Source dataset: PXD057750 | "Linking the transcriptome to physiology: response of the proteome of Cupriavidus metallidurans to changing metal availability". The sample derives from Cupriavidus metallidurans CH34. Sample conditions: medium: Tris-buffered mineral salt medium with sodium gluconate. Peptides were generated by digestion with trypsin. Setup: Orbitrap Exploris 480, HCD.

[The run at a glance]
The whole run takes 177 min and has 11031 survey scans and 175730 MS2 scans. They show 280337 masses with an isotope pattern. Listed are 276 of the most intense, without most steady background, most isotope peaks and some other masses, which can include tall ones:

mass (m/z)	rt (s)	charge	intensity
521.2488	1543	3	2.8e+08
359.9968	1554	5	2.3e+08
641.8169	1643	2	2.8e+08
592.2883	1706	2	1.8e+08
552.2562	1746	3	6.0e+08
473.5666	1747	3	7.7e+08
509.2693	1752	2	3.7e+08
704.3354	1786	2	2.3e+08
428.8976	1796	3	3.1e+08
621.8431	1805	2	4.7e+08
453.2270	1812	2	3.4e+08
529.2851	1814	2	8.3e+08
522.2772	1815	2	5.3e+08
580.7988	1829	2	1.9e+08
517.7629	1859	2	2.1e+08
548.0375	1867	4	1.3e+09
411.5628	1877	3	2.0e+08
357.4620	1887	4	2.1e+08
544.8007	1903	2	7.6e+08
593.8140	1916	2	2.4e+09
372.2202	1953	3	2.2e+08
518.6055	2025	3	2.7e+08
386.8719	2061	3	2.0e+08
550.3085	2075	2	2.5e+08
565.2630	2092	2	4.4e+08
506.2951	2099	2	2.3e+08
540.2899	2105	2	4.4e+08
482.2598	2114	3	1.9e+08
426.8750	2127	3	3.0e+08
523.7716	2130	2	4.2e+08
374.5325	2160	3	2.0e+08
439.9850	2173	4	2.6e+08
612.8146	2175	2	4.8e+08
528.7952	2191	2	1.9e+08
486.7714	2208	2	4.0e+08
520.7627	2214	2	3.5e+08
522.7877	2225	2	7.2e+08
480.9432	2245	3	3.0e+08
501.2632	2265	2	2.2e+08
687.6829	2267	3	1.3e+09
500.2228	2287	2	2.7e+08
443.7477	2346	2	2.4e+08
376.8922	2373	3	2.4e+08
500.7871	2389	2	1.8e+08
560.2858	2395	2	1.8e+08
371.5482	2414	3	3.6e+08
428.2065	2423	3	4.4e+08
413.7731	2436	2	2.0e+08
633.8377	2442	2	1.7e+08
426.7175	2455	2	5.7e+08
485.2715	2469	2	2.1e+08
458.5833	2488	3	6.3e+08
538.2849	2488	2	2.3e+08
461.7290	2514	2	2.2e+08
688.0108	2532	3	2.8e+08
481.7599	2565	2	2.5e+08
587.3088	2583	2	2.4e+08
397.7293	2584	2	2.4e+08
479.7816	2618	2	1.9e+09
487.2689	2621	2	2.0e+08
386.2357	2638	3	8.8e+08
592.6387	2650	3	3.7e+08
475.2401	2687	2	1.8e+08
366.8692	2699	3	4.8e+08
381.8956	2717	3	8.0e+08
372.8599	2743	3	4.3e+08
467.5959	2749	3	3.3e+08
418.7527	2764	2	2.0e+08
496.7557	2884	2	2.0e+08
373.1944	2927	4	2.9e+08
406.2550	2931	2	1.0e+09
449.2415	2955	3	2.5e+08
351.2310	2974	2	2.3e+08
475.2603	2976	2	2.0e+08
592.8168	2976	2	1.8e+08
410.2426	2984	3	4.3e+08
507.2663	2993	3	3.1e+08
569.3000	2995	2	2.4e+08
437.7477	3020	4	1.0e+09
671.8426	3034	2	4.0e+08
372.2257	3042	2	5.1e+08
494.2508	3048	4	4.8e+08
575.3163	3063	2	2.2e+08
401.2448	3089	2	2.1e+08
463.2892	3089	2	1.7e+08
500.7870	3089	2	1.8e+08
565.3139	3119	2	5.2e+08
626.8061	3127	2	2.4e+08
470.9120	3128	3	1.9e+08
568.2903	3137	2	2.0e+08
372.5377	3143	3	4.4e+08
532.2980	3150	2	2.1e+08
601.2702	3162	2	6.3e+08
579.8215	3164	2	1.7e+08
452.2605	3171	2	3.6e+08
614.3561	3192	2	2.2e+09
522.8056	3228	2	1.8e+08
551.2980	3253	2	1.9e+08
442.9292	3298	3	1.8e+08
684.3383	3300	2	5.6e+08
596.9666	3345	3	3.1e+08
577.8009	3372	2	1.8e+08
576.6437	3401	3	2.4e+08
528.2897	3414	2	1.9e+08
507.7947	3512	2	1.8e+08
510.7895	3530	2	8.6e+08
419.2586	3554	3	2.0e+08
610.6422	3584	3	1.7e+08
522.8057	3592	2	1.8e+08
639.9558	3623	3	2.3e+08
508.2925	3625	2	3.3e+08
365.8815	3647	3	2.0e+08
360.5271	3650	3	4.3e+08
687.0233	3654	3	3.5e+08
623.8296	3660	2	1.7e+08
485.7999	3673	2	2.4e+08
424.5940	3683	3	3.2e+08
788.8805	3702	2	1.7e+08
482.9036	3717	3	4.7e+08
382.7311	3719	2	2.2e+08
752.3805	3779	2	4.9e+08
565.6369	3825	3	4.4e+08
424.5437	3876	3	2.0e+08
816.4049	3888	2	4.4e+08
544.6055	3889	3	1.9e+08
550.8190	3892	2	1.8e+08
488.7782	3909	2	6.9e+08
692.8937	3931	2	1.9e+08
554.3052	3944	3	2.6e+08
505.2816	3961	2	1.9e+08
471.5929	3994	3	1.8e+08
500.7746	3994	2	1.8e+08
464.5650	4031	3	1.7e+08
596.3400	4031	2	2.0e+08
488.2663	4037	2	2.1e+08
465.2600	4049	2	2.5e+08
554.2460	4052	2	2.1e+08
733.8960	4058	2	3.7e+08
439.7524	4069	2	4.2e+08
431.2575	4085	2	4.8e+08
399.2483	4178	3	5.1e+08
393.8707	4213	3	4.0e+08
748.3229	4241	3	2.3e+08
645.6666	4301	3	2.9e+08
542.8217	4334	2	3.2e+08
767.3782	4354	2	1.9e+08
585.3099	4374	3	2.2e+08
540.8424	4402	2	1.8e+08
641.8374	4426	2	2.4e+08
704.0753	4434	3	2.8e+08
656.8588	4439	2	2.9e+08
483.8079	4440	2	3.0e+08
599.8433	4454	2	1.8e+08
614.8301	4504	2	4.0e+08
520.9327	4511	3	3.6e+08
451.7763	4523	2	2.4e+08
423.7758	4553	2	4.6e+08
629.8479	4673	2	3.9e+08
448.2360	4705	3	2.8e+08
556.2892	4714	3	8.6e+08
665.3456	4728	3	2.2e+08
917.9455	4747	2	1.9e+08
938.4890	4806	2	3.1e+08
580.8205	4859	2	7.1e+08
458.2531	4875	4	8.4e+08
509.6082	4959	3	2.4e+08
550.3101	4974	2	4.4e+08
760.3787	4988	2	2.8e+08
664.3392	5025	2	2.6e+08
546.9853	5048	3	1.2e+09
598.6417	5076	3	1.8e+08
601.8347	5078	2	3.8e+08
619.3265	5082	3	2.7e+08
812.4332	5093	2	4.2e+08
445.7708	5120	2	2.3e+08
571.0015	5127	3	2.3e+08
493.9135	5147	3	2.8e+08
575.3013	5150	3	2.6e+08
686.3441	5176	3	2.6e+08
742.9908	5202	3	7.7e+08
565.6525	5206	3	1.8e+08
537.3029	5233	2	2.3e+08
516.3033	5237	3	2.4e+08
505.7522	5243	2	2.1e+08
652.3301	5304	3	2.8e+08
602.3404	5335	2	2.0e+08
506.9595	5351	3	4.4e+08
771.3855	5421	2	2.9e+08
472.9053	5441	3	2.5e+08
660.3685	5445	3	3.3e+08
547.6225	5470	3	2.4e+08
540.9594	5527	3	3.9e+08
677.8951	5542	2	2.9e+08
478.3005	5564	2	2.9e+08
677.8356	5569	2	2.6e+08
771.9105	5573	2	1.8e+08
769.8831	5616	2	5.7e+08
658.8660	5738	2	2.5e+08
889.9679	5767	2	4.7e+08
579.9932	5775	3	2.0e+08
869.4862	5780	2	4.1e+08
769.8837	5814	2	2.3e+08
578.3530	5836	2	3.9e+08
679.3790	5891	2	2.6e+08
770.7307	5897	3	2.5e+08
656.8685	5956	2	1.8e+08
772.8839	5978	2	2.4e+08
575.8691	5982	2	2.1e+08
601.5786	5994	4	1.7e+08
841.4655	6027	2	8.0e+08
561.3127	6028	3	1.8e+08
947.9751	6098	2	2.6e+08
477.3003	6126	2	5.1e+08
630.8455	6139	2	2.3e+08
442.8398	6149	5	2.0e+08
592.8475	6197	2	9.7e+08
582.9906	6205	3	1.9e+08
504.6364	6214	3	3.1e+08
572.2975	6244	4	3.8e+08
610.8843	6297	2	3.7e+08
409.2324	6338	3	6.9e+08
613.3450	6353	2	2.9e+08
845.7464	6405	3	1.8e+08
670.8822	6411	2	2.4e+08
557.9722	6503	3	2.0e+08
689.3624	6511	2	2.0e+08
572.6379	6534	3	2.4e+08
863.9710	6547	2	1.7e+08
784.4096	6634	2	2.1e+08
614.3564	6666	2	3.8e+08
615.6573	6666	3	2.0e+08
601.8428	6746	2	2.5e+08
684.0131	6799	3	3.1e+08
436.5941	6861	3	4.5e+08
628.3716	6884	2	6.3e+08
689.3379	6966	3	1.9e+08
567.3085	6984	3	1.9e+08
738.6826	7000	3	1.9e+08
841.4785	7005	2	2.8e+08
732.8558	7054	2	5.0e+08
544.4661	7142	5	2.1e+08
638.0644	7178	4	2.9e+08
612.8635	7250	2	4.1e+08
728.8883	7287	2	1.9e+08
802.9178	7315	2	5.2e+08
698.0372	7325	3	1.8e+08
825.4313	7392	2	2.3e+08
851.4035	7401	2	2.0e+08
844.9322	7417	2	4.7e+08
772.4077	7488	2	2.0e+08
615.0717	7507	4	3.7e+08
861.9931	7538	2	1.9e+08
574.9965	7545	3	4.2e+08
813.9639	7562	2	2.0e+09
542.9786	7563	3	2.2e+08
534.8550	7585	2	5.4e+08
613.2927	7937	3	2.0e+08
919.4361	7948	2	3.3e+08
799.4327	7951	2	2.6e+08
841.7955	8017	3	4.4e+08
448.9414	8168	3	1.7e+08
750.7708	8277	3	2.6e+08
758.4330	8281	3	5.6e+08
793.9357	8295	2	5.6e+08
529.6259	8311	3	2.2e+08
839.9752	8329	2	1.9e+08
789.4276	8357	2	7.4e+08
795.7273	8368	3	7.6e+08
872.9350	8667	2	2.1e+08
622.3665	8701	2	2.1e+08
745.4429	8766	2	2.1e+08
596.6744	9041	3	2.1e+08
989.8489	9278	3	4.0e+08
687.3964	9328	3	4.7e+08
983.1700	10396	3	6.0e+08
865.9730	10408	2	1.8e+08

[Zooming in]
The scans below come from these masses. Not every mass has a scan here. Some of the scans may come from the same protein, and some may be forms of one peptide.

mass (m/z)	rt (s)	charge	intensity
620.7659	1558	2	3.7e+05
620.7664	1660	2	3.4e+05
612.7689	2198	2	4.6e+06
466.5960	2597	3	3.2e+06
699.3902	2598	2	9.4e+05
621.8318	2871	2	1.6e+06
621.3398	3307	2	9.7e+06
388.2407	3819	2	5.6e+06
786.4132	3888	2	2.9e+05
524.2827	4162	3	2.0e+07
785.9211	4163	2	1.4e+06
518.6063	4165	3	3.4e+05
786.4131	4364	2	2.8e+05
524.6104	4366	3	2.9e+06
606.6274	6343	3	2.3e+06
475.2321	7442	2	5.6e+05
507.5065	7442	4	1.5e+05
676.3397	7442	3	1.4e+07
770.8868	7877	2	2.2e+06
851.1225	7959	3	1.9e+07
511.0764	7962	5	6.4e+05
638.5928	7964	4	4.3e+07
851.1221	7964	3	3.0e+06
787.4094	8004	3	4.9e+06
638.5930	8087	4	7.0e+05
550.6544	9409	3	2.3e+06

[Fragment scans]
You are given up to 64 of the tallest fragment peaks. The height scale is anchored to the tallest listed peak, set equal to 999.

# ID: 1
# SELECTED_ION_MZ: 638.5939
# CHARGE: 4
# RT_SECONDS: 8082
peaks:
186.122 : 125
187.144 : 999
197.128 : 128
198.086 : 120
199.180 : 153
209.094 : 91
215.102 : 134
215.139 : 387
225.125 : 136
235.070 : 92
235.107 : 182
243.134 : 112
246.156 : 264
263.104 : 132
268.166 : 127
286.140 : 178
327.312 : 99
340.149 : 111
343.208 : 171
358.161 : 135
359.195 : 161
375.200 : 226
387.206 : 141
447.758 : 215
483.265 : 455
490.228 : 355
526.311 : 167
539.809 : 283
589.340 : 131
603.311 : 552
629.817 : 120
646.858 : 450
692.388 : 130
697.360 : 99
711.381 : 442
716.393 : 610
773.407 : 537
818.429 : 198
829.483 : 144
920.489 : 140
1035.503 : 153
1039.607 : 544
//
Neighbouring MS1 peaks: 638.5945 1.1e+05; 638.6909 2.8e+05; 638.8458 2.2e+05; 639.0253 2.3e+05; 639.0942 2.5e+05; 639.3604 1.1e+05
Putative IDs: {"VQRPLHYAIVDEVDSILIDEAR": "near certain, 99%"}
Annotation: 246.156 (y2), 375.200 (y3), 490.228 (y4), 603.311 (y5), 716.393 (y6), 829.483 (y7), 447.758 (b7^2), 483.265 (b8^2), 539.809 (b9^2), 589.340 (b10^2), 646.858 (b11^2), 711.381 (b12^2), 818.429 (b14^2), 215.102 (internal VD), 235.107 (internal YA)
Further peaks fit a co-eluting peptide: ELDFPWFPAR (2+, m/z 639.32): 243.134 (b2), 343.208 (y3), 358.161 (b3), 773.407 (y6), 1035.503 (y8)

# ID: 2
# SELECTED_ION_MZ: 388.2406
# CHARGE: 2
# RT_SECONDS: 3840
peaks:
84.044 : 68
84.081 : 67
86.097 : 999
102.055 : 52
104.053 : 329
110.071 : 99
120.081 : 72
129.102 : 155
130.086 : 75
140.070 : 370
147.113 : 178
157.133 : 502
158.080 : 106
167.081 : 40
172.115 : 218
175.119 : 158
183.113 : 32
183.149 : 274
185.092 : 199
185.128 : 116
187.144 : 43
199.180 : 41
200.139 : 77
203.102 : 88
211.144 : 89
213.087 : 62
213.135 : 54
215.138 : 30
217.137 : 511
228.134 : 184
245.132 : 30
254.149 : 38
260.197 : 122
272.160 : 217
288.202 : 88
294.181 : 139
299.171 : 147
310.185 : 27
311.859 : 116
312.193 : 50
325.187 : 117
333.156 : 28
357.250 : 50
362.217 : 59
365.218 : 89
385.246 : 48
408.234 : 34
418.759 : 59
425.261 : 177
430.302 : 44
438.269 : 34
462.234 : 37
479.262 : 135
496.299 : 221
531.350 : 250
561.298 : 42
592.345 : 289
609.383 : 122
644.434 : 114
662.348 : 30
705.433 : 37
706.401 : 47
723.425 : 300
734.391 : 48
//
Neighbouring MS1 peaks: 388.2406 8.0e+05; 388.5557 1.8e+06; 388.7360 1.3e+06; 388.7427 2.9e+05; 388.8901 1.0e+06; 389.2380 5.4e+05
Putative IDs: {"MITGLLK": "likely, 80%"}
Annotation: 147.113 (y1), 260.197 (y2), 430.302 (y4), 531.350 (y5), 644.434 (y6), 245.132 (b2), 129.102 (y1-H2O), 130.086 (y1-NH3), 217.137 (a2), 254.149 (internal ITG-H2O), 272.160 (internal ITG), 385.246 (internal ITGL), 84.081 (imm K-NH3), 86.097 (imm L/I), 104.053 (imm M)
Further peaks fit a co-eluting peptide: ETPLNLAHLR (3+, m/z 388.56): 175.119 (y1), 288.202 (y2), 425.261 (y3), 496.299 (y4), 609.383 (y5), 723.425 (y6)

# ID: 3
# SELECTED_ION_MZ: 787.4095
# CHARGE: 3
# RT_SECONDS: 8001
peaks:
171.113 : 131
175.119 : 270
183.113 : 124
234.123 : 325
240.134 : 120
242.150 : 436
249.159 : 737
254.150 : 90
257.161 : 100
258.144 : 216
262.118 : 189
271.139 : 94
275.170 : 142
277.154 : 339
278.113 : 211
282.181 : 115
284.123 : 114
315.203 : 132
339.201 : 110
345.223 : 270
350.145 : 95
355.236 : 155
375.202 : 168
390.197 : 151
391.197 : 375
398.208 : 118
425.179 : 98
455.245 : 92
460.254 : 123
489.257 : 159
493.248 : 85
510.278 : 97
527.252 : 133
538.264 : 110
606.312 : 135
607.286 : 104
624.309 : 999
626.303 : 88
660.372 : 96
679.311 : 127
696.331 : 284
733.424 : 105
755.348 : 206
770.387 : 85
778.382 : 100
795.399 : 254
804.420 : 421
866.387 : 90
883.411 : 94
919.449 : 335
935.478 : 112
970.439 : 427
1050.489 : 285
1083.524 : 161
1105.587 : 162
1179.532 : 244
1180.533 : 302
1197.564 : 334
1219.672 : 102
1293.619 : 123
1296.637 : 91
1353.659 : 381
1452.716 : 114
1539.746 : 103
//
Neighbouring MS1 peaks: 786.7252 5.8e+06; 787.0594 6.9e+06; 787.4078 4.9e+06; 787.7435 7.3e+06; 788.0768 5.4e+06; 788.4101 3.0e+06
Putative IDs: {"LYNFLGLSVGVNLSQMPHDQK": "near certain, 99%"}
Annotation: 275.170 (y2), 390.197 (y3), 527.252 (y4), 624.309 (y5), 755.348 (y6), 883.411 (y7), 970.439 (y8), 1083.524 (y9), 1197.564 (y10), 1296.637 (y11), 1353.659 (y12), 1452.716 (y13), 1539.746 (y14), 770.387 (y14^2), 277.154 (b2), 391.197 (b3), 538.264 (b4), 257.161 (y2-H2O), 258.144 (y2-NH3), 607.286 (y5-NH3), 866.387 (y7-NH3), 1180.533 (y10-NH3), 804.420 (b7-NH3), 249.159 (a2), 171.113 (internal LG), 234.123 (internal NF-CO), 262.118 (internal NF), 271.139 (internal GVN), 278.113 (internal YN), 350.145 (internal PHD), 375.202 (internal NFL), 425.179 (internal YNF)
Further peaks fit a co-eluting peptide: QNPADVAVLSALEMDGSTVDAVR (3+, m/z 786.72): 175.119 (y1), 345.223 (y3), 460.254 (y4), 696.331 (b7), 795.399 (b8), 919.449 (y9), 1050.489 (y10), 1179.532 (y11)

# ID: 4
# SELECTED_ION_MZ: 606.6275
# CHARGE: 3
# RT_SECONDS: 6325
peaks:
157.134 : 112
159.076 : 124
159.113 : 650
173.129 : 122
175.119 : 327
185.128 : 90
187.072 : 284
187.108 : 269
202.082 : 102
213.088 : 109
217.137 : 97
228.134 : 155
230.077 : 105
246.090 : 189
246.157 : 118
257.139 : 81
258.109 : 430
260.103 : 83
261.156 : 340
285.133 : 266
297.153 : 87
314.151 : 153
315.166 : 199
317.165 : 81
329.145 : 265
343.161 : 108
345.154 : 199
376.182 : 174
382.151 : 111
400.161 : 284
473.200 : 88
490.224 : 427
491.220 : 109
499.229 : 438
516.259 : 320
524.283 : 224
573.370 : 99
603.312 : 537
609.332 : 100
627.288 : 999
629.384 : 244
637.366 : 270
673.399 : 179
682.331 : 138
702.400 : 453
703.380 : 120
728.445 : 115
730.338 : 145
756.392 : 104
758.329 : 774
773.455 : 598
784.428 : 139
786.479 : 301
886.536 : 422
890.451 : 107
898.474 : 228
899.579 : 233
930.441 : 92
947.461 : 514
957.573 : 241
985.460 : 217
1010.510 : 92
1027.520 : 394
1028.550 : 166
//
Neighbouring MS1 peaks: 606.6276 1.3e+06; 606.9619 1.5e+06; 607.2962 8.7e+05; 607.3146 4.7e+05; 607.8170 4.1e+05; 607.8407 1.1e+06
Putative IDs: {"HFDVQMIGGMVLNDNK": "near certain, 99%"}
Annotation: 261.156 (y2), 376.182 (y3), 490.224 (y4), 603.312 (y5), 890.451 (y8), 947.461 (y9), 285.133 (b2), 400.161 (b3), 499.229 (b4), 627.288 (b5), 314.151 (b5^2), 758.329 (b6), 985.460 (b9), 473.200 (y4-NH3), 930.441 (y9-NH3), 382.151 (b3-H2O), 257.139 (a2), 730.338 (a6), 228.134 (internal IGG), 246.090 (internal GGM), 343.161 (internal DVQ)

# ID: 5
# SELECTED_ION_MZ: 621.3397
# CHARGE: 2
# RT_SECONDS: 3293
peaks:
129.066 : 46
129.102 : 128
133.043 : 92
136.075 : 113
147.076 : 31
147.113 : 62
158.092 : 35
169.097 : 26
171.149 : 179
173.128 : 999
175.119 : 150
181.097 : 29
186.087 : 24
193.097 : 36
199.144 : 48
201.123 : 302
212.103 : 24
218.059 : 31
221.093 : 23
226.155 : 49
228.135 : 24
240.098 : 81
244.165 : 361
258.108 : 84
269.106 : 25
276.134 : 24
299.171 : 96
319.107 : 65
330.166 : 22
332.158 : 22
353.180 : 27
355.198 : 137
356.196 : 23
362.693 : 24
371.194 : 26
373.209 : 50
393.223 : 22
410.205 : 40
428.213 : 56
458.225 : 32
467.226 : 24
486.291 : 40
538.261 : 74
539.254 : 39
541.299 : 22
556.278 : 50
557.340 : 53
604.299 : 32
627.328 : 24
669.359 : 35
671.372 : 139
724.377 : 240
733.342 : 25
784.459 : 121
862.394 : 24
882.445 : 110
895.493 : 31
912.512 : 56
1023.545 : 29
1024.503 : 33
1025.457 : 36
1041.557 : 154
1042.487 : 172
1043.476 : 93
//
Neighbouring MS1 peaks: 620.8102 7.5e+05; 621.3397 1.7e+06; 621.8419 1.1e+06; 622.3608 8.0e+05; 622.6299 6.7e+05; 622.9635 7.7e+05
Putative IDs: {"TVEQINALEPK": "near certain, 99%"}
Annotation: 147.113 (y1), 244.165 (y2), 373.209 (y3), 486.291 (y4), 671.372 (y6), 784.459 (y7), 912.512 (y8), 1041.557 (y9), 201.123 (b2), 330.166 (b3), 458.225 (b4), 129.102 (y1-H2O), 226.155 (y2-H2O), 355.198 (y3-H2O), 895.493 (y8-NH3), 1023.545 (y9-H2O), 173.128 (a2), 158.092 (internal NA-CO), 186.087 (internal NA), 228.135 (internal IN), 240.098 (internal EQ-H2O), 258.108 (internal EQ), 299.171 (internal INA), 353.180 (internal EQI-H2O), 356.196 (internal QIN), 371.194 (internal EQI), 428.213 (internal NALE)

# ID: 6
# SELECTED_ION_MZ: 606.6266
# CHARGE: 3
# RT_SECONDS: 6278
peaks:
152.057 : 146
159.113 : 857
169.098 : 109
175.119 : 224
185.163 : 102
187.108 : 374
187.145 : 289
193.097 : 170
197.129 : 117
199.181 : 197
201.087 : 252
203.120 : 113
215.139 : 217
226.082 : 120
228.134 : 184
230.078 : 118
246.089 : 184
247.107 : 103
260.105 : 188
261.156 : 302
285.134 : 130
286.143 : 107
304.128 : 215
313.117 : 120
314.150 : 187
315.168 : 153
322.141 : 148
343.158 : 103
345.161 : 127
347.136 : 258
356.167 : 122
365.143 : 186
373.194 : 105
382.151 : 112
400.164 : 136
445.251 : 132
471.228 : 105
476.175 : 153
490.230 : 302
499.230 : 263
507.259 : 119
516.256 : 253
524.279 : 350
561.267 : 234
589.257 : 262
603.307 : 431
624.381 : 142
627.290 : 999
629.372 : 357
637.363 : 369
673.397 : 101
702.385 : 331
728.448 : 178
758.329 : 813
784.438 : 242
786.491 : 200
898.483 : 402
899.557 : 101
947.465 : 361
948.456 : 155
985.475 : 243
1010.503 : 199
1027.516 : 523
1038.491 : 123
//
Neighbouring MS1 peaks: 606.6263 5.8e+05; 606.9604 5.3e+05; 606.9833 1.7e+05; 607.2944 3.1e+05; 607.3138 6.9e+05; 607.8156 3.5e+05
Same precursor as scan 4. The peaks in common include that scan's b5, b5^2, b6, b9, y2, y4, y5 and y9.
Putative IDs: {"HFDVQMIGGMVLNDNK": "near certain, 99%"}
Annotation: 261.156 (y2), 490.230 (y4), 603.307 (y5), 702.385 (y6), 947.465 (y9), 285.134 (b2), 400.164 (b3), 499.230 (b4), 627.290 (b5), 314.150 (b5^2), 758.329 (b6), 985.475 (b9), 382.151 (b3-H2O), 228.134 (internal IGG), 345.161 (internal GGMV), 373.194 (internal QMI)

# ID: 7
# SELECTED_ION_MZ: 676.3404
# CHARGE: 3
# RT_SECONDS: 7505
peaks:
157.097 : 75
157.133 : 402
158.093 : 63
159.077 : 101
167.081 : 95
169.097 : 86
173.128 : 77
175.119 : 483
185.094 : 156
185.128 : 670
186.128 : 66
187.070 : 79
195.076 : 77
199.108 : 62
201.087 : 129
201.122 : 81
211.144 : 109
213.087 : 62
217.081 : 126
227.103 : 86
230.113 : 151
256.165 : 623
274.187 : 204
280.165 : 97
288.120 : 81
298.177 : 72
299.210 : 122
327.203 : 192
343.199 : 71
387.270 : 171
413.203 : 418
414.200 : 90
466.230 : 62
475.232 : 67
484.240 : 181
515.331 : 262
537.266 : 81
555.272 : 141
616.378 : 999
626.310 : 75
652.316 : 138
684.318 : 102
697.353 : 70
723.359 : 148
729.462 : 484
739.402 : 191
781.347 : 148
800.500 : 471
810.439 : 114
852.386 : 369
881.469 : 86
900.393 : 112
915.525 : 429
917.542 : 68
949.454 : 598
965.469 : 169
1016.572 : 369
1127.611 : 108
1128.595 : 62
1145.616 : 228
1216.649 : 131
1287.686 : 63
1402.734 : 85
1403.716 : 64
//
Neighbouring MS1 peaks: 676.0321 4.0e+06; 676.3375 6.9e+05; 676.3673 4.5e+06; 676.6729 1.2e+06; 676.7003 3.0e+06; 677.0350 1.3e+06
Putative IDs: {"HAGGESLEALLPEAFAVC[+57.0215]R": "very likely, 90%"}
Annotation: 175.119 (y1), 723.359 (y6), 949.454 (y8), 475.232 (y8^2), 781.347 (b8), 852.386 (b9), 965.469 (b10), 158.093 (y1-NH3), 466.230 (y8-H2O^2)
Further peaks fit a co-eluting peptide: IAAAPSLDAAETDAITQLVR (3+, m/z 676.03): 185.128 (b2), 256.165 (b3), 274.187 (y2), 327.203 (b4), 387.270 (y3), 515.331 (y4), 616.378 (y5), 729.462 (y6), 739.402 (b8), 800.500 (y7), 810.439 (b9), 881.469 (b10), 915.525 (y8), 1016.572 (y9), 1145.616 (y10), 1216.649 (y11), 1287.686 (y12)

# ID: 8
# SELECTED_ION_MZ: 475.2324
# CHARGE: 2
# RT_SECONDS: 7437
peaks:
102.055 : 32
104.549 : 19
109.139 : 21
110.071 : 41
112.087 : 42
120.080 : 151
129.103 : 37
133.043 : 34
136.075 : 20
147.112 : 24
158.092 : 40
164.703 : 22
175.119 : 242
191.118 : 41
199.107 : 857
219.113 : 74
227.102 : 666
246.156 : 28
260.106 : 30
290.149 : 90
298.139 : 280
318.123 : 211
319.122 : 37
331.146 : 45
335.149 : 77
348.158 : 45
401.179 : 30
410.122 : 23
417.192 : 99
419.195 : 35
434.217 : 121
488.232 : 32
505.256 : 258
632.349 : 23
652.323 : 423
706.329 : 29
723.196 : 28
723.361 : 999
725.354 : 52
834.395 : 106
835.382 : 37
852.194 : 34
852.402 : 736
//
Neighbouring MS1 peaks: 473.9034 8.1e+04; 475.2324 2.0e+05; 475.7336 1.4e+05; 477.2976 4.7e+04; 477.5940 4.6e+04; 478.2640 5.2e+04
Putative IDs: {"PEAFAVC[+57.0215]R": "near certain, 99%"}
Annotation: 175.119 (y1), 335.149 (y2), 434.217 (y3), 505.256 (y4), 652.323 (y5), 723.361 (y6), 852.402 (y7), 227.102 (b2), 298.139 (b3), 158.092 (y1-NH3), 318.123 (y2-NH3), 417.192 (y3-NH3), 488.232 (y4-NH3), 706.329 (y6-NH3), 834.395 (y7-H2O), 835.382 (y7-NH3), 199.107 (a2), 191.118 (internal AF-CO), 219.113 (internal AF), 260.106 (internal VC[+57.0215]), 290.149 (internal AFA), 348.158 (internal EAF), 419.195 (internal EAFA), 102.055 (imm E), 112.087 (imm R-NH3), 120.080 (imm F), 133.043 (imm C(cam))

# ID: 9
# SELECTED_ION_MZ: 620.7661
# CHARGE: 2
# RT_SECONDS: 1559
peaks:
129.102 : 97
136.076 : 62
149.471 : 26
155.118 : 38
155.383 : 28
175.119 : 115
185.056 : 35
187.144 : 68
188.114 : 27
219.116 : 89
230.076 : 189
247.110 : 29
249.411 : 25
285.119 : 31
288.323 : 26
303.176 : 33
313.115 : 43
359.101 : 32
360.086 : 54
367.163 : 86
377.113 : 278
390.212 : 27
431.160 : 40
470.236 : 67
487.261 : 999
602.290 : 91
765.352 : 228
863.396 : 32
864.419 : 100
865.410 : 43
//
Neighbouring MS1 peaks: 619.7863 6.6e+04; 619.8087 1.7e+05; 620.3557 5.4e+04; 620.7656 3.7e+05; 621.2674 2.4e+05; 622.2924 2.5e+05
Putative IDs: {"DNM[+15.9949]VYDPSQR": "near certain, 99%"}
Annotation: 175.119 (y1), 303.176 (y2), 390.212 (y3), 487.261 (y4), 602.290 (y5), 765.352 (y6), 864.419 (y7), 230.076 (b2), 377.113 (b3), 470.236 (y4-NH3), 313.115 (b3-CH4SO), 359.101 (b3-H2O), 360.086 (b3-NH3), 219.116 (internal M[+15.9949]V-CO), 247.110 (internal M[+15.9949]V), 136.076 (imm Y)

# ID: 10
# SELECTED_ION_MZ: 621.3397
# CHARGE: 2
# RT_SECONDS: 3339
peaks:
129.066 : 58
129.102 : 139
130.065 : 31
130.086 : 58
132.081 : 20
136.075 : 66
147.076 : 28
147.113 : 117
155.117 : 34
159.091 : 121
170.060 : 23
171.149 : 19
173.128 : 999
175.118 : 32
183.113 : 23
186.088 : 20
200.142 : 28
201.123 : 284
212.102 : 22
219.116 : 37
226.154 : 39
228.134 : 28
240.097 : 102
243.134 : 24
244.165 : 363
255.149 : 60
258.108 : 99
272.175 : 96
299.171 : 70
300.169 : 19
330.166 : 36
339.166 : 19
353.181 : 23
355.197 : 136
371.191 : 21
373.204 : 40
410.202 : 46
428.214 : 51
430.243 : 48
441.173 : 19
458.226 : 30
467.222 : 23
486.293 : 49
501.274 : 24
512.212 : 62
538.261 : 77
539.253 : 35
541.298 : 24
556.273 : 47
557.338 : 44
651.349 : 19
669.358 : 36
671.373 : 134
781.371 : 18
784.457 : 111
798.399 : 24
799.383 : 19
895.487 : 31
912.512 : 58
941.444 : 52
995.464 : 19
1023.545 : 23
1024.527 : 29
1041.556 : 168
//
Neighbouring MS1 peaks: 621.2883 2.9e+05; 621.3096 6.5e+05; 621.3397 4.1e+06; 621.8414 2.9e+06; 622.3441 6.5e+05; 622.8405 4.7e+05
Same precursor as scan 5. Shared peaks include scan 5's y1, y2, y3, y4, y6, y7, y8 and y9.
Putative IDs: {"TVEQINALEPK": "near certain, 99%"}
Annotation: 147.113 (y1), 244.165 (y2), 373.204 (y3), 486.293 (y4), 671.373 (y6), 784.457 (y7), 912.512 (y8), 1041.556 (y9), 201.123 (b2), 330.166 (b3), 458.226 (b4), 129.102 (y1-H2O), 130.086 (y1-NH3), 226.154 (y2-H2O), 355.197 (y3-H2O), 895.487 (y8-NH3), 1023.545 (y9-H2O), 1024.527 (y9-NH3), 183.113 (b2-H2O), 173.128 (a2), 186.088 (internal NA), 228.134 (internal IN), 240.097 (internal EQ-H2O), 243.134 (internal LE), 258.108 (internal EQ), 299.171 (internal INA), 353.181 (internal EQI-H2O), 371.191 (internal EQI), 428.214 (internal NALE)

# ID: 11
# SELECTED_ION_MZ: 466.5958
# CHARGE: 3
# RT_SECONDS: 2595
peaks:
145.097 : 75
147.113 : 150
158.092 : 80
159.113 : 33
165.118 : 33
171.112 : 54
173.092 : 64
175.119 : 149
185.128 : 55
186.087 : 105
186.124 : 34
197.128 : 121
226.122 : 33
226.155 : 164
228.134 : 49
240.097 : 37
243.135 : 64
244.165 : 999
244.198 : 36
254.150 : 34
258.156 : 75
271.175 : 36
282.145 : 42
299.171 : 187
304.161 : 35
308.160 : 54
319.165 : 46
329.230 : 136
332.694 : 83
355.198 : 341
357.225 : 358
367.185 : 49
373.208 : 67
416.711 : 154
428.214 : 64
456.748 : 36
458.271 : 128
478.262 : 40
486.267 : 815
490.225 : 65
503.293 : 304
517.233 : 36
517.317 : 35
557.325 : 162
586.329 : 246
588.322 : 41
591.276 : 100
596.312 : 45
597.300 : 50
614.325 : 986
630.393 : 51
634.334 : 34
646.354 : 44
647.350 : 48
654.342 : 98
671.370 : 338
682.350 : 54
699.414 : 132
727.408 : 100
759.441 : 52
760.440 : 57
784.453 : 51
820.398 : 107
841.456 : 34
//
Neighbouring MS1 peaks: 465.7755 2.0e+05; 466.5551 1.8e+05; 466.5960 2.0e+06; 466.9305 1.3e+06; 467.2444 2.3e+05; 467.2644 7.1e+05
Compared with scan 5, this peptide measures about 156.10 Da heavier. Recurring here: scan 5's y1, y2, y3, y6 and y7. Moved by the same mass: scan 5's b2 to 357.225 (b3 here), b3 to 486.267 (b4 here), b4 to 614.325 (b5 here).
Putative IDs: {"RTVEQINALEPK": "near certain, 99%"}
Annotation: 147.113 (y1), 244.165 (y2), 373.208 (y3), 557.325 (y5), 671.370 (y6), 784.453 (y7), 258.156 (b2), 357.225 (b3), 486.267 (b4), 614.325 (b5), 727.408 (b6), 841.456 (b7), 456.748 (b8^2), 226.155 (y2-H2O), 355.198 (y3-H2O), 654.342 (y6-NH3), 596.312 (b5-H2O), 597.300 (b5-NH3), 329.230 (a3), 458.271 (a4), 586.329 (a5), 699.414 (a6), 158.092 (internal NA-CO), 185.128 (internal AL), 186.087 (internal NA), 228.134 (internal IN), 243.135 (internal LE), 299.171 (internal INA), 428.214 (internal NALE)

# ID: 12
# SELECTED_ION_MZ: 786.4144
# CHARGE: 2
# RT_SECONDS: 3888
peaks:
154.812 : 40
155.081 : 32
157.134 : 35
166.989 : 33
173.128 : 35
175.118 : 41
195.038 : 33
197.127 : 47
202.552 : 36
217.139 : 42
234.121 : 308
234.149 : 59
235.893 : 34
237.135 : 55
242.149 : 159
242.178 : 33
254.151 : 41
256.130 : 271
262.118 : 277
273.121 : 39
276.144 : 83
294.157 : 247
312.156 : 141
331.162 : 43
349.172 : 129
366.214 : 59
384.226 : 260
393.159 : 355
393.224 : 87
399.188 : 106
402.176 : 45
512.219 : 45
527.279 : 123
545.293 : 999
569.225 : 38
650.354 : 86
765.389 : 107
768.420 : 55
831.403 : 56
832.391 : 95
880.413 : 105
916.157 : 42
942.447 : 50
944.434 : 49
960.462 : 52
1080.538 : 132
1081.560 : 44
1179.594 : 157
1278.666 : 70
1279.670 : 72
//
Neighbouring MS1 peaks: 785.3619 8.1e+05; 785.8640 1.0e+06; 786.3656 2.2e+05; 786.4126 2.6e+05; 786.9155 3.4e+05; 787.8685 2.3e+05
Putative IDs: {"GVHVVTVN[+0.9840]DYLAQR": "near certain, 99%"}
Annotation: 175.118 (y1), 650.354 (y5), 765.389 (y6), 880.413 (y7), 1080.538 (y9), 1179.594 (y10), 1278.666 (y11), 294.157 (b3), 393.224 (b4), 276.144 (b3-H2O), 1279.670 (y11 M+1)

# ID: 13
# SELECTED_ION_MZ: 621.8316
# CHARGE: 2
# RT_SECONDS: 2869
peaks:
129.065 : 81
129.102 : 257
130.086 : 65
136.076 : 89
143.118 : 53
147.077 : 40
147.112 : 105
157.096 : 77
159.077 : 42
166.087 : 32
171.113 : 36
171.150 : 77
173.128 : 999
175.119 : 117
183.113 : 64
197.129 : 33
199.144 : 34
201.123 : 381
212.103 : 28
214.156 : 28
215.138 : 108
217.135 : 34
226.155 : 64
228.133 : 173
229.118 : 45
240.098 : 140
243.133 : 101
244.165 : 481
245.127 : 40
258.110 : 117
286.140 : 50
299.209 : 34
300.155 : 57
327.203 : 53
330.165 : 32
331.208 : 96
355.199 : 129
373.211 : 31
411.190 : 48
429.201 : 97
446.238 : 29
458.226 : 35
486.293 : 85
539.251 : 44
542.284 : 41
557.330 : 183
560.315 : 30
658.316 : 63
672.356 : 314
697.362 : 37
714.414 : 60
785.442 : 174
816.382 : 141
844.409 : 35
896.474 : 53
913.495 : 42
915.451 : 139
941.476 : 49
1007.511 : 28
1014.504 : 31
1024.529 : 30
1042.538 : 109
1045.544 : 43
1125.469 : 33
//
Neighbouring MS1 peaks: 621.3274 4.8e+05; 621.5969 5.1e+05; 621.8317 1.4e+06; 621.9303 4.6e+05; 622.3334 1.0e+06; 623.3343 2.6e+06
Relative to scan 5, this peptide measures about 0.98 Da heavier. The peaks in common include that scan's b2, b3, b4, y1, y2, y3 and y4. Shifted by that mass: scan 5's y6 to 672.356, y7 to 785.442, y8 to 913.495, y9 to 1042.538.
Putative IDs: {"TVEQIN[+0.9840]ALEPK": "near certain, 99%"}
Annotation: 147.112 (y1), 244.165 (y2), 373.211 (y3), 486.293 (y4), 557.330 (y5), 672.356 (y6), 785.442 (y7), 913.495 (y8), 1042.538 (y9), 201.123 (b2), 330.165 (b3), 458.226 (b4), 129.102 (y1-H2O), 130.086 (y1-NH3), 226.155 (y2-H2O), 355.199 (y3-H2O), 896.474 (y8-NH3), 1024.529 (y9-H2O), 183.113 (b2-H2O), 173.128 (a2), 215.138 (internal LE-CO), 229.118 (internal VE), 240.098 (internal EQ-H2O), 243.133 (internal LE), 258.110 (internal EQ), 300.155 (internal IN[+0.9840]A), 429.201 (internal N[+0.9840]ALE)

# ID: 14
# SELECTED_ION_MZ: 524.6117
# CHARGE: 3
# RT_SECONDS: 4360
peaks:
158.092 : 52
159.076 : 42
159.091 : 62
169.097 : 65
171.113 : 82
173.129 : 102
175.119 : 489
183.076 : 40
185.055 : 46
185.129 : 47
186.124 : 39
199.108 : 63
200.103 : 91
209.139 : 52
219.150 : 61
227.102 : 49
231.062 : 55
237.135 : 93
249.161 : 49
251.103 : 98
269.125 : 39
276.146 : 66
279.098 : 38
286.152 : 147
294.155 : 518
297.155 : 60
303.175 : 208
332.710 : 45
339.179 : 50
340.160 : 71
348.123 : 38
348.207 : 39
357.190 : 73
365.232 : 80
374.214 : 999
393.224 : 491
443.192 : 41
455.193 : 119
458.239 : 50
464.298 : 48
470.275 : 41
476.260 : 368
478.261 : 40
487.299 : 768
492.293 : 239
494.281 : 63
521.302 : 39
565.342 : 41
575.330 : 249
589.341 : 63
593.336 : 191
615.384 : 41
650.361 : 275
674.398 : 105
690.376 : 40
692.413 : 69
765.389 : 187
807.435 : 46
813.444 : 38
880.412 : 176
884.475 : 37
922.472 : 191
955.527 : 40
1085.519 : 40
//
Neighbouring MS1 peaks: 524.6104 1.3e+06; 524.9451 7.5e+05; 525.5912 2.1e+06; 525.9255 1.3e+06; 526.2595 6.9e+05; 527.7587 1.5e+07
The same neutral mass as scan 12, in a different charge state, but 8 min later. Recurring here: scan 12's b3, b4, y1, y5, y6 and y7.
Putative IDs: {"GVHVVTVN[+0.9840]DYLAQR": "near certain, 99%"}
Annotation: 175.119 (y1), 303.175 (y2), 374.214 (y3), 487.299 (y4), 650.361 (y5), 765.389 (y6), 880.412 (y7), 294.155 (b3), 393.224 (b4), 492.293 (b5), 593.336 (b6), 692.413 (b7), 807.435 (b8), 1085.519 (b10), 158.092 (y1-NH3), 286.152 (y2-NH3), 357.190 (y3-NH3), 470.275 (y4-NH3), 276.146 (b3-H2O), 575.330 (b6-H2O), 674.398 (b7-H2O), 365.232 (a4), 464.298 (a5), 565.342 (a6), 185.129 (internal LA), 200.103 (internal AQ), 209.139 (internal VH-CO), 231.062 (internal N[+0.9840]D), 237.135 (internal VH), 251.103 (internal DY-CO), 279.098 (internal DY)

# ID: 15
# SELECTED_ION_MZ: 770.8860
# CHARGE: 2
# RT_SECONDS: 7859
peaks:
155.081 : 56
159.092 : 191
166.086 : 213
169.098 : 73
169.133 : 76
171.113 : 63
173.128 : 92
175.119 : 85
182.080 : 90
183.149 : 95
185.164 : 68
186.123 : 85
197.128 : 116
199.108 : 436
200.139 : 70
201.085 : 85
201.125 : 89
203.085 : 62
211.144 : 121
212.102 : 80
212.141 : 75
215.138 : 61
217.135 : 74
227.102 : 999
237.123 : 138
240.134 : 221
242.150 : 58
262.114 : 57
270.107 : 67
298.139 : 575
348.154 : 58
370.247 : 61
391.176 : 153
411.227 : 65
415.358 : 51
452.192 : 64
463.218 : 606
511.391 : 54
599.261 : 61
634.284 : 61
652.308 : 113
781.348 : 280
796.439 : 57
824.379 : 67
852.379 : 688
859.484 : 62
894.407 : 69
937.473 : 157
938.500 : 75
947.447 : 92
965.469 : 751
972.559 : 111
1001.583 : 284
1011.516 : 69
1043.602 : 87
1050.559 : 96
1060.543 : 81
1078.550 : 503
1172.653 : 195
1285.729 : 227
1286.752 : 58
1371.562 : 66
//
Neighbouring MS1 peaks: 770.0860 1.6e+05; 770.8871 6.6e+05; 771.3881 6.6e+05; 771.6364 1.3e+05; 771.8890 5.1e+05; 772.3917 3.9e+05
Against scan 7, this peptide measures about 486.24 Da lighter. Recurring here: scan 7's b8, b9 and b10. Shifted by that mass: scan 7's y6 to 237.123 (y2 here), y8 to 463.218 (y4 here).
Putative IDs: {"HAGGESLEALLPEAF": "near certain, 99%"}
Annotation: 166.086 (y1), 237.123 (y2), 463.218 (y4), 452.192 (b5), 652.308 (b7), 781.348 (b8), 391.176 (b8^2), 852.379 (b9), 965.469 (b10), 1078.550 (b11), 348.154 (y3-H2O), 947.447 (b10-H2O), 1060.543 (b11-H2O), 937.473 (a10), 1050.559 (a11), 298.139 (internal PEA)

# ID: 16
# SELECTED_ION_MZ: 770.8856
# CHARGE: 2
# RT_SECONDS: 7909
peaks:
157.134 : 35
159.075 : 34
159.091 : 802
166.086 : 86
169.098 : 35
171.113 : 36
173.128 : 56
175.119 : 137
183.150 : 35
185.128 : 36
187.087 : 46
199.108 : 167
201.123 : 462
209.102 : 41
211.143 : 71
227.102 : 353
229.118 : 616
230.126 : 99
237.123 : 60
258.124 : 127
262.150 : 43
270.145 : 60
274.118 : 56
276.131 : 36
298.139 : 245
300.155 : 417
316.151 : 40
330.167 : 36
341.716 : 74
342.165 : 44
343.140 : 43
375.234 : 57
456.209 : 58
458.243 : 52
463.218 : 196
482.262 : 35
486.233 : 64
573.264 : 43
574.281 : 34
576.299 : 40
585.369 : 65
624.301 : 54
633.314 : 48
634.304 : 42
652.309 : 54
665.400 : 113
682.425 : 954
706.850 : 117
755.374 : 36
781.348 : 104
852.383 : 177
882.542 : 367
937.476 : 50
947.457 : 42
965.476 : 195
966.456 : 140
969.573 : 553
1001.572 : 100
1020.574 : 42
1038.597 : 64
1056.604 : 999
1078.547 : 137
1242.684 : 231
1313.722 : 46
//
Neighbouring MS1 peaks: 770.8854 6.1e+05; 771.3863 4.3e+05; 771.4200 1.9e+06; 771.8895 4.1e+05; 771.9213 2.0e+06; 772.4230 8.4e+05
The same precursor as scan 15. Recurring here: scan 15's b7, b8, b9, b10, b11, y1, y2 and y4.
Putative IDs: {"HAGGESLEALLPEAF": "very likely, 90%"}
Annotation: 166.086 (y1), 237.123 (y2), 463.218 (y4), 576.299 (y5), 209.102 (b2), 652.309 (b7), 781.348 (b8), 852.383 (b9), 965.476 (b10), 1078.547 (b11), 634.304 (b7-H2O), 947.457 (b10-H2O), 937.476 (a10)

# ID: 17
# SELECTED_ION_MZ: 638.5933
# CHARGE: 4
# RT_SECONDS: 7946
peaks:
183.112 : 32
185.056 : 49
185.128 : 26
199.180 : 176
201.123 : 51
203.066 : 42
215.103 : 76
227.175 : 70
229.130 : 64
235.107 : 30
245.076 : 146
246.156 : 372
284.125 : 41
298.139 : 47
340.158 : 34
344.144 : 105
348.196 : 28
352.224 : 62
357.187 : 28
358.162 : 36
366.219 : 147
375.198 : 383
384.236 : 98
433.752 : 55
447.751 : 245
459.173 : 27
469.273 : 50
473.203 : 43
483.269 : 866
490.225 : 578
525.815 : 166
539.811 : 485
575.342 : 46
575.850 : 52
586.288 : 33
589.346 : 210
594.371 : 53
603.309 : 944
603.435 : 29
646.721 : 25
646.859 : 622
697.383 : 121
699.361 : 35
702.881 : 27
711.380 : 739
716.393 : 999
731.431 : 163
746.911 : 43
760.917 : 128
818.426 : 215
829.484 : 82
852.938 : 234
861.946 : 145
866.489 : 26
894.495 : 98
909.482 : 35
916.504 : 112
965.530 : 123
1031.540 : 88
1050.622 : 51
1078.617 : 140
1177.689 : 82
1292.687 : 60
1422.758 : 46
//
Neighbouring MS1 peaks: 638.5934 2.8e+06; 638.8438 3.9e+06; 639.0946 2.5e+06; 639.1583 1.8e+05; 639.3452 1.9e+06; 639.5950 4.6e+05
Same precursor as scan 1, but 2 min earlier. Recurring here: that scan's b12^2, b14^2, y2, y3, y4, y5, y6 and y7.
Putative IDs: {"VQRPLHYAIVDEVDSILIDEAR": "near certain, 99%"}
Annotation: 246.156 (y2), 375.198 (y3), 490.225 (y4), 603.309 (y5), 716.393 (y6), 829.484 (y7), 916.504 (y8), 1031.540 (y9), 384.236 (b3), 594.371 (b5), 731.431 (b6), 366.219 (b6^2), 894.495 (b7), 447.751 (b7^2), 965.530 (b8), 483.269 (b8^2), 1078.617 (b9), 539.811 (b9^2), 1177.689 (b10), 589.346 (b10^2), 646.859 (b11^2), 711.380 (b12^2), 760.917 (b13^2), 818.426 (b14^2), 861.946 (b15^2), 229.130 (y2-NH3), 357.187 (y3-H2O), 473.203 (y4-NH3), 586.288 (y5-NH3), 699.361 (y6-NH3), 852.938 (b15-H2O^2), 909.482 (b16-H2O^2), 1050.622 (a9), 183.112 (internal SI-H2O), 185.056 (internal DS-H2O), 185.128 (internal AI), 199.180 (internal IL-CO), 201.123 (internal SI), 203.066 (internal DS), 215.103 (internal VD), 227.175 (internal IL), 235.107 (internal YA), 245.076 (internal DE), 344.144 (internal VDE), 358.162 (internal IDE), 459.173 (internal DEVD)

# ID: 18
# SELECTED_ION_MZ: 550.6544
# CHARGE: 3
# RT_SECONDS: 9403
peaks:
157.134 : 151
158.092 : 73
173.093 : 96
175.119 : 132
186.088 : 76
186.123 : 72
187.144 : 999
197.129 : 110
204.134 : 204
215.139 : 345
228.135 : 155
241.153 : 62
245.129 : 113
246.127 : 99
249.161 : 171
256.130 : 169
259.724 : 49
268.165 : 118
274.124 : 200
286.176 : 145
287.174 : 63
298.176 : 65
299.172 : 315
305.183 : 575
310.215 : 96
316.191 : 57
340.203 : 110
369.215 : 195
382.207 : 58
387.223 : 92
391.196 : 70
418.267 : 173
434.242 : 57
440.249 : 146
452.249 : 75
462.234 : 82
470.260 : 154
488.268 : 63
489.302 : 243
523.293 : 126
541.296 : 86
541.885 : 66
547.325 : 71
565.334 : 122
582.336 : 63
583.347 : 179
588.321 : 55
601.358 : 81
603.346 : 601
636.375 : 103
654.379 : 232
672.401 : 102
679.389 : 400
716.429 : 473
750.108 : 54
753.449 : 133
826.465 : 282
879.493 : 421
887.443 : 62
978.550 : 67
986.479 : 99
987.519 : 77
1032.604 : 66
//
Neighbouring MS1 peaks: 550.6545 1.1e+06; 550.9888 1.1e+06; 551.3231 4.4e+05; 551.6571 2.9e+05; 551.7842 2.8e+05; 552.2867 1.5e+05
Putative IDs: {"TLTATLAVYLNALTGK": "near certain, 99%"}
Annotation: 204.134 (y2), 305.183 (y3), 418.267 (y4), 489.302 (y5), 603.346 (y6), 716.429 (y7), 879.493 (y8), 440.249 (y8^2), 978.550 (y9), 215.139 (b2), 316.191 (b3), 387.223 (b4), 488.268 (b5), 601.358 (b6), 672.401 (b7), 186.123 (y2-H2O), 287.174 (y3-H2O), 197.129 (b2-H2O), 298.176 (b3-H2O), 369.215 (b4-H2O), 470.260 (b5-H2O), 583.347 (b6-H2O), 654.379 (b7-H2O), 753.449 (b8-H2O), 187.144 (a2), 158.092 (internal NA-CO), 173.093 (internal TA), 186.088 (internal NA), 228.135 (internal LN), 268.165 (internal LTA-H2O), 286.176 (internal LTA), 299.172 (internal LNA), 391.196 (internal YLN), 462.234 (internal YLNA)

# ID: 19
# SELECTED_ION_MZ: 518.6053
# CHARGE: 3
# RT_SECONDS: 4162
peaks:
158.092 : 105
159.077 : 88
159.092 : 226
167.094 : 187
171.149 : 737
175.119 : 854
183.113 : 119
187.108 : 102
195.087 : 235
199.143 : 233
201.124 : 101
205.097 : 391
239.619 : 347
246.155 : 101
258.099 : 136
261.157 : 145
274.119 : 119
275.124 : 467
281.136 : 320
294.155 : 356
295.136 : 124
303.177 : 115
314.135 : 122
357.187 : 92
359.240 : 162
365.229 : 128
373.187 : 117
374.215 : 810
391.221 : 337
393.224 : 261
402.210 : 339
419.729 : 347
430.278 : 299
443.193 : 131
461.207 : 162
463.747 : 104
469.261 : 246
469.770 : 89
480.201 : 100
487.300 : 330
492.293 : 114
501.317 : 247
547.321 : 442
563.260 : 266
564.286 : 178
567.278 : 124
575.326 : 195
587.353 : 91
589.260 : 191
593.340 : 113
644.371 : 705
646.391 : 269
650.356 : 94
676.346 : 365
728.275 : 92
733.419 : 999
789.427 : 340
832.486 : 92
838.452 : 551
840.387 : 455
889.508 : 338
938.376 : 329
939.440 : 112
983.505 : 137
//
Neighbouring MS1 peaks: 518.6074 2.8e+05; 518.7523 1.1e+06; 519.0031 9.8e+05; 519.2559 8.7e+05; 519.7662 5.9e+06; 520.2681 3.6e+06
Relative to scan 14, the neutral mass is about 18.02 Da lighter. Shared peaks include that scan's b4, b5, b6, y1, y2, y3, y4 and y5. Moved by the same mass: scan 14's b8 to 789.427.
Putative IDs: {"GVHVVTVN[-17.0265]DYLAQR": "likely, 70%"}
Annotation: 175.119 (y1), 303.177 (y2), 374.215 (y3), 487.300 (y4), 650.356 (y5), 294.155 (b3), 393.224 (b4), 492.293 (b5), 593.340 (b6), 789.427 (b8), 158.092 (y1-NH3), 357.187 (y3-NH3), 575.326 (b6-H2O), 365.229 (a4)

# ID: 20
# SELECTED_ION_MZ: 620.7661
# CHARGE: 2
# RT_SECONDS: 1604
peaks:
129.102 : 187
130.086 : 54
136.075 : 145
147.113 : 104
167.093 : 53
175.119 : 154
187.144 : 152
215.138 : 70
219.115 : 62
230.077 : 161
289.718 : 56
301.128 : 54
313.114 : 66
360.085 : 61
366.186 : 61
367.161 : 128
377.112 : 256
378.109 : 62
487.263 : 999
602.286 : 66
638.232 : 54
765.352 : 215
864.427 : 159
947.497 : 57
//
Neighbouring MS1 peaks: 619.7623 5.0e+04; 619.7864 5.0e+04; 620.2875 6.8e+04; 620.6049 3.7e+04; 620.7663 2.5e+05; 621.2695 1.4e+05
The same precursor as scan 9. Recurring here: that scan's b2, b3, y1, y4, y5, y6 and y7.
Putative IDs: {"DNM[+15.9949]VYDPSQR": "near certain, 99%"}
Annotation: 175.119 (y1), 487.263 (y4), 602.286 (y5), 765.352 (y6), 864.427 (y7), 230.077 (b2), 377.112 (b3), 313.114 (b3-CH4SO), 360.085 (b3-NH3), 136.075 (imm Y)

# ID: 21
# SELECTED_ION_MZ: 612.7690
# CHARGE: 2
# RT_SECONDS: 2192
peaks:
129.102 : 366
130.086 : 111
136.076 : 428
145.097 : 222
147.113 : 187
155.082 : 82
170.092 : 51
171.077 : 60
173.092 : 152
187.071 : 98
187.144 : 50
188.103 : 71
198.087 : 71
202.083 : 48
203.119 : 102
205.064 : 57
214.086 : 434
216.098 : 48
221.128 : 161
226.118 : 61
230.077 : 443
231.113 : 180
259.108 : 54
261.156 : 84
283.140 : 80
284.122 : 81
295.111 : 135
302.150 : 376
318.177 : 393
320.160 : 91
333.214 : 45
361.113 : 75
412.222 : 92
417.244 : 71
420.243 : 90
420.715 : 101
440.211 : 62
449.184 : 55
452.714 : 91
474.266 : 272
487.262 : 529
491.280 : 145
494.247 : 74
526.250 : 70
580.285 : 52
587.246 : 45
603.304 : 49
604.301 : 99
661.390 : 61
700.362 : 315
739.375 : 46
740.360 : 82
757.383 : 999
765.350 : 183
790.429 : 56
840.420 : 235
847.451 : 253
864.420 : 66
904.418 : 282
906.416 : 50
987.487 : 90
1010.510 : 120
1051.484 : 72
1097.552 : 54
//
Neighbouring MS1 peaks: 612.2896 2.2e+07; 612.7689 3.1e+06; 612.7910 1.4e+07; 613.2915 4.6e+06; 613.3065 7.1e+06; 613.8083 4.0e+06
Against scan 9, the neutral mass is about 15.99 Da lighter. Shared peaks include that scan's b2, y4, y6 and y7. Shifted by that mass: that scan's b3 to 361.113.
Putative IDs: {"DNMVYDPSQR": "very likely, 90%"}
Annotation: 487.262 (y4), 765.350 (y6), 864.420 (y7), 230.077 (b2), 361.113 (b3), 202.083 (a2), 136.076 (imm Y)
Further peaks fit a co-eluting peptide: ATFM[+15.9949]GPEGVGNK (2+, m/z 612.29): 147.113 (y1), 173.092 (b2), 261.156 (y2), 318.177 (y3), 320.160 (b3), 417.244 (y4), 474.266 (y5), 700.362 (y7), 757.383 (y8), 904.418 (y9), 1051.484 (y10)

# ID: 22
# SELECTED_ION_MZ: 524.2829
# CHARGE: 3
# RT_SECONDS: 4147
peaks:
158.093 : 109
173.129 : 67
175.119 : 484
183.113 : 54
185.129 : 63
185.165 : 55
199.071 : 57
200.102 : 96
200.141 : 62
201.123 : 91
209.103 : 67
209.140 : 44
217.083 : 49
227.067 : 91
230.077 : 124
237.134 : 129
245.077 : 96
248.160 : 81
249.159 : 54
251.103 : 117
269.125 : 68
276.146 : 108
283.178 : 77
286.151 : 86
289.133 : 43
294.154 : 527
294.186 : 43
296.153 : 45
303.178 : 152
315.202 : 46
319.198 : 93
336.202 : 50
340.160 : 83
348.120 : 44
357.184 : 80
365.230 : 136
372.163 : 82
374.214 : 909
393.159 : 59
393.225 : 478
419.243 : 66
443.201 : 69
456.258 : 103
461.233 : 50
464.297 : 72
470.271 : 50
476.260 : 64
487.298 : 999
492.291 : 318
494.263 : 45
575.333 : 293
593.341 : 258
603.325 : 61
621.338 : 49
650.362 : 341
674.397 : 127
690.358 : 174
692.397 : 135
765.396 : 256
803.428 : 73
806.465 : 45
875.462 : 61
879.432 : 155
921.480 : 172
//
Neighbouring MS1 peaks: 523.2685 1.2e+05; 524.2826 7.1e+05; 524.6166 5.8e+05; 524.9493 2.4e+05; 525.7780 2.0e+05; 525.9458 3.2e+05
Against scan 14, the neutral mass is about 0.99 Da lighter. The peaks in common include scan 14's b5, b6, y1, y2, y3, y4, y5 and y6. Moved by the same mass: scan 14's y7 to 879.432.
Putative IDs: {"GVHVVTVNDYLAQR": "near certain, 99%"}
Annotation: 175.119 (y1), 303.178 (y2), 374.214 (y3), 487.298 (y4), 650.362 (y5), 765.396 (y6), 879.432 (y7), 294.154 (b3), 393.225 (b4), 492.291 (b5), 593.341 (b6), 921.480 (b9), 158.093 (y1-NH3), 286.151 (y2-NH3), 357.184 (y3-NH3), 470.271 (y4-NH3), 276.146 (b3-H2O), 575.333 (b6-H2O), 674.397 (b7-H2O), 690.358 (b13-NH3^2), 365.230 (a4), 464.297 (a5), 173.129 (internal VT-CO), 183.113 (internal VT-H2O), 185.129 (internal LA), 200.102 (internal AQ), 201.123 (internal VT), 209.140 (internal VH-CO), 230.077 (internal ND), 237.134 (internal VH), 336.202 (internal VHV)

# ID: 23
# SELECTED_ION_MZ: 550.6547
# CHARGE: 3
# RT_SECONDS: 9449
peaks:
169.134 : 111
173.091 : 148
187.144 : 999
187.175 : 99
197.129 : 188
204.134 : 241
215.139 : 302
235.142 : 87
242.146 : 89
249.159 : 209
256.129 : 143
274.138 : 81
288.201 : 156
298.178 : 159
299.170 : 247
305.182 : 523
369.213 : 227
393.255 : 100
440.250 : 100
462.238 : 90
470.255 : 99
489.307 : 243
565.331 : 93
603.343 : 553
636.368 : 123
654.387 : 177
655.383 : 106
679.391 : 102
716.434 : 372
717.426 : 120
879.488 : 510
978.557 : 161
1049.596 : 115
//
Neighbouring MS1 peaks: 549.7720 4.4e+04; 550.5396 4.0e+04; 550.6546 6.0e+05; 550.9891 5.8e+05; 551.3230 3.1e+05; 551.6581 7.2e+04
Same precursor as scan 18. Shared peaks include scan 18's y2, y3, y5, y6, y7, y8, y8^2 and y9.
Putative IDs: {"TLTATLAVYLNALTGK": "near certain, 99%"}
Annotation: 204.134 (y2), 305.182 (y3), 489.307 (y5), 603.343 (y6), 716.434 (y7), 879.488 (y8), 440.250 (y8^2), 978.557 (y9), 1049.596 (y10), 215.139 (b2), 197.129 (b2-H2O), 298.178 (b3-H2O), 369.213 (b4-H2O), 470.255 (b5-H2O), 654.387 (b7-H2O), 187.144 (a2), 173.091 (internal TA), 256.129 (internal TAT-H2O), 274.138 (internal TAT), 299.170 (internal LNA)

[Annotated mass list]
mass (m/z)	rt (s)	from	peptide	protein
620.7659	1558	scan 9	DNM[+15.9949]VYDPSQR	secA
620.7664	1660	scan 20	DNM[+15.9949]VYDPSQR	secA
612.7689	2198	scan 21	DNMVYDPSQR	secA
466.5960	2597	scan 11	RTVEQINALEPK	secA
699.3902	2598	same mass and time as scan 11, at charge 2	RTVEQINALEPK	secA
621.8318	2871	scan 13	TVEQIN[+0.9840]ALEPK	secA
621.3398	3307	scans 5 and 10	TVEQINALEPK	secA
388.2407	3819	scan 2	MITGLLK (uncertain)	secA, if the peptide is right
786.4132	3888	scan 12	GVHVVTVN[+0.9840]DYLAQR	secA
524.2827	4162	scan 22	GVHVVTVNDYLAQR	secA
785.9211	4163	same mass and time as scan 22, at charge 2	GVHVVTVNDYLAQR	secA
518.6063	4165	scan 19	GVHVVTVN[-17.0265]DYLAQR (uncertain)	secA, if the peptide is right
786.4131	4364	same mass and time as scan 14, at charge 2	GVHVVTVN[+0.9840]DYLAQR	secA
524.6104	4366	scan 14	GVHVVTVN[+0.9840]DYLAQR	secA
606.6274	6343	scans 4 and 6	HFDVQMIGGMVLNDNK	secA
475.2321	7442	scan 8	PEAFAVC[+57.0215]R	secA
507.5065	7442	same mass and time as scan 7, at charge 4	HAGGESLEALLPEAFAVC[+57.0215]R	secA
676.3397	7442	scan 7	HAGGESLEALLPEAFAVC[+57.0215]R	secA
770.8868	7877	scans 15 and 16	HAGGESLEALLPEAF	secA
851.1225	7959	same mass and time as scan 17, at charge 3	VQRPLHYAIVDEVDSILIDEAR	secA
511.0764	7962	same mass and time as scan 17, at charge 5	VQRPLHYAIVDEVDSILIDEAR	secA
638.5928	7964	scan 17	VQRPLHYAIVDEVDSILIDEAR	secA
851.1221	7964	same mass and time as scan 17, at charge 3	VQRPLHYAIVDEVDSILIDEAR	secA
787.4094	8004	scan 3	LYNFLGLSVGVNLSQMPHDQK	secA
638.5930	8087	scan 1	VQRPLHYAIVDEVDSILIDEAR	secA
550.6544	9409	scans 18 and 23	TLTATLAVYLNALTGK	secA

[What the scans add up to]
- Scans 1, 3, 4, 5, 6, 7, 8, 9, 10, 11, 12, 13, 14, 15, 16, 17, 18, 20, 21, 22 and 23: 11 peptides of Protein translocase subunit SecA (secA, Q1LIN6). These scans cover residues 23-34, 54-72, 83-98, 109-138, 146-166 and 189-220 of its 930 residues. Scans 2 and 19 may belong here too.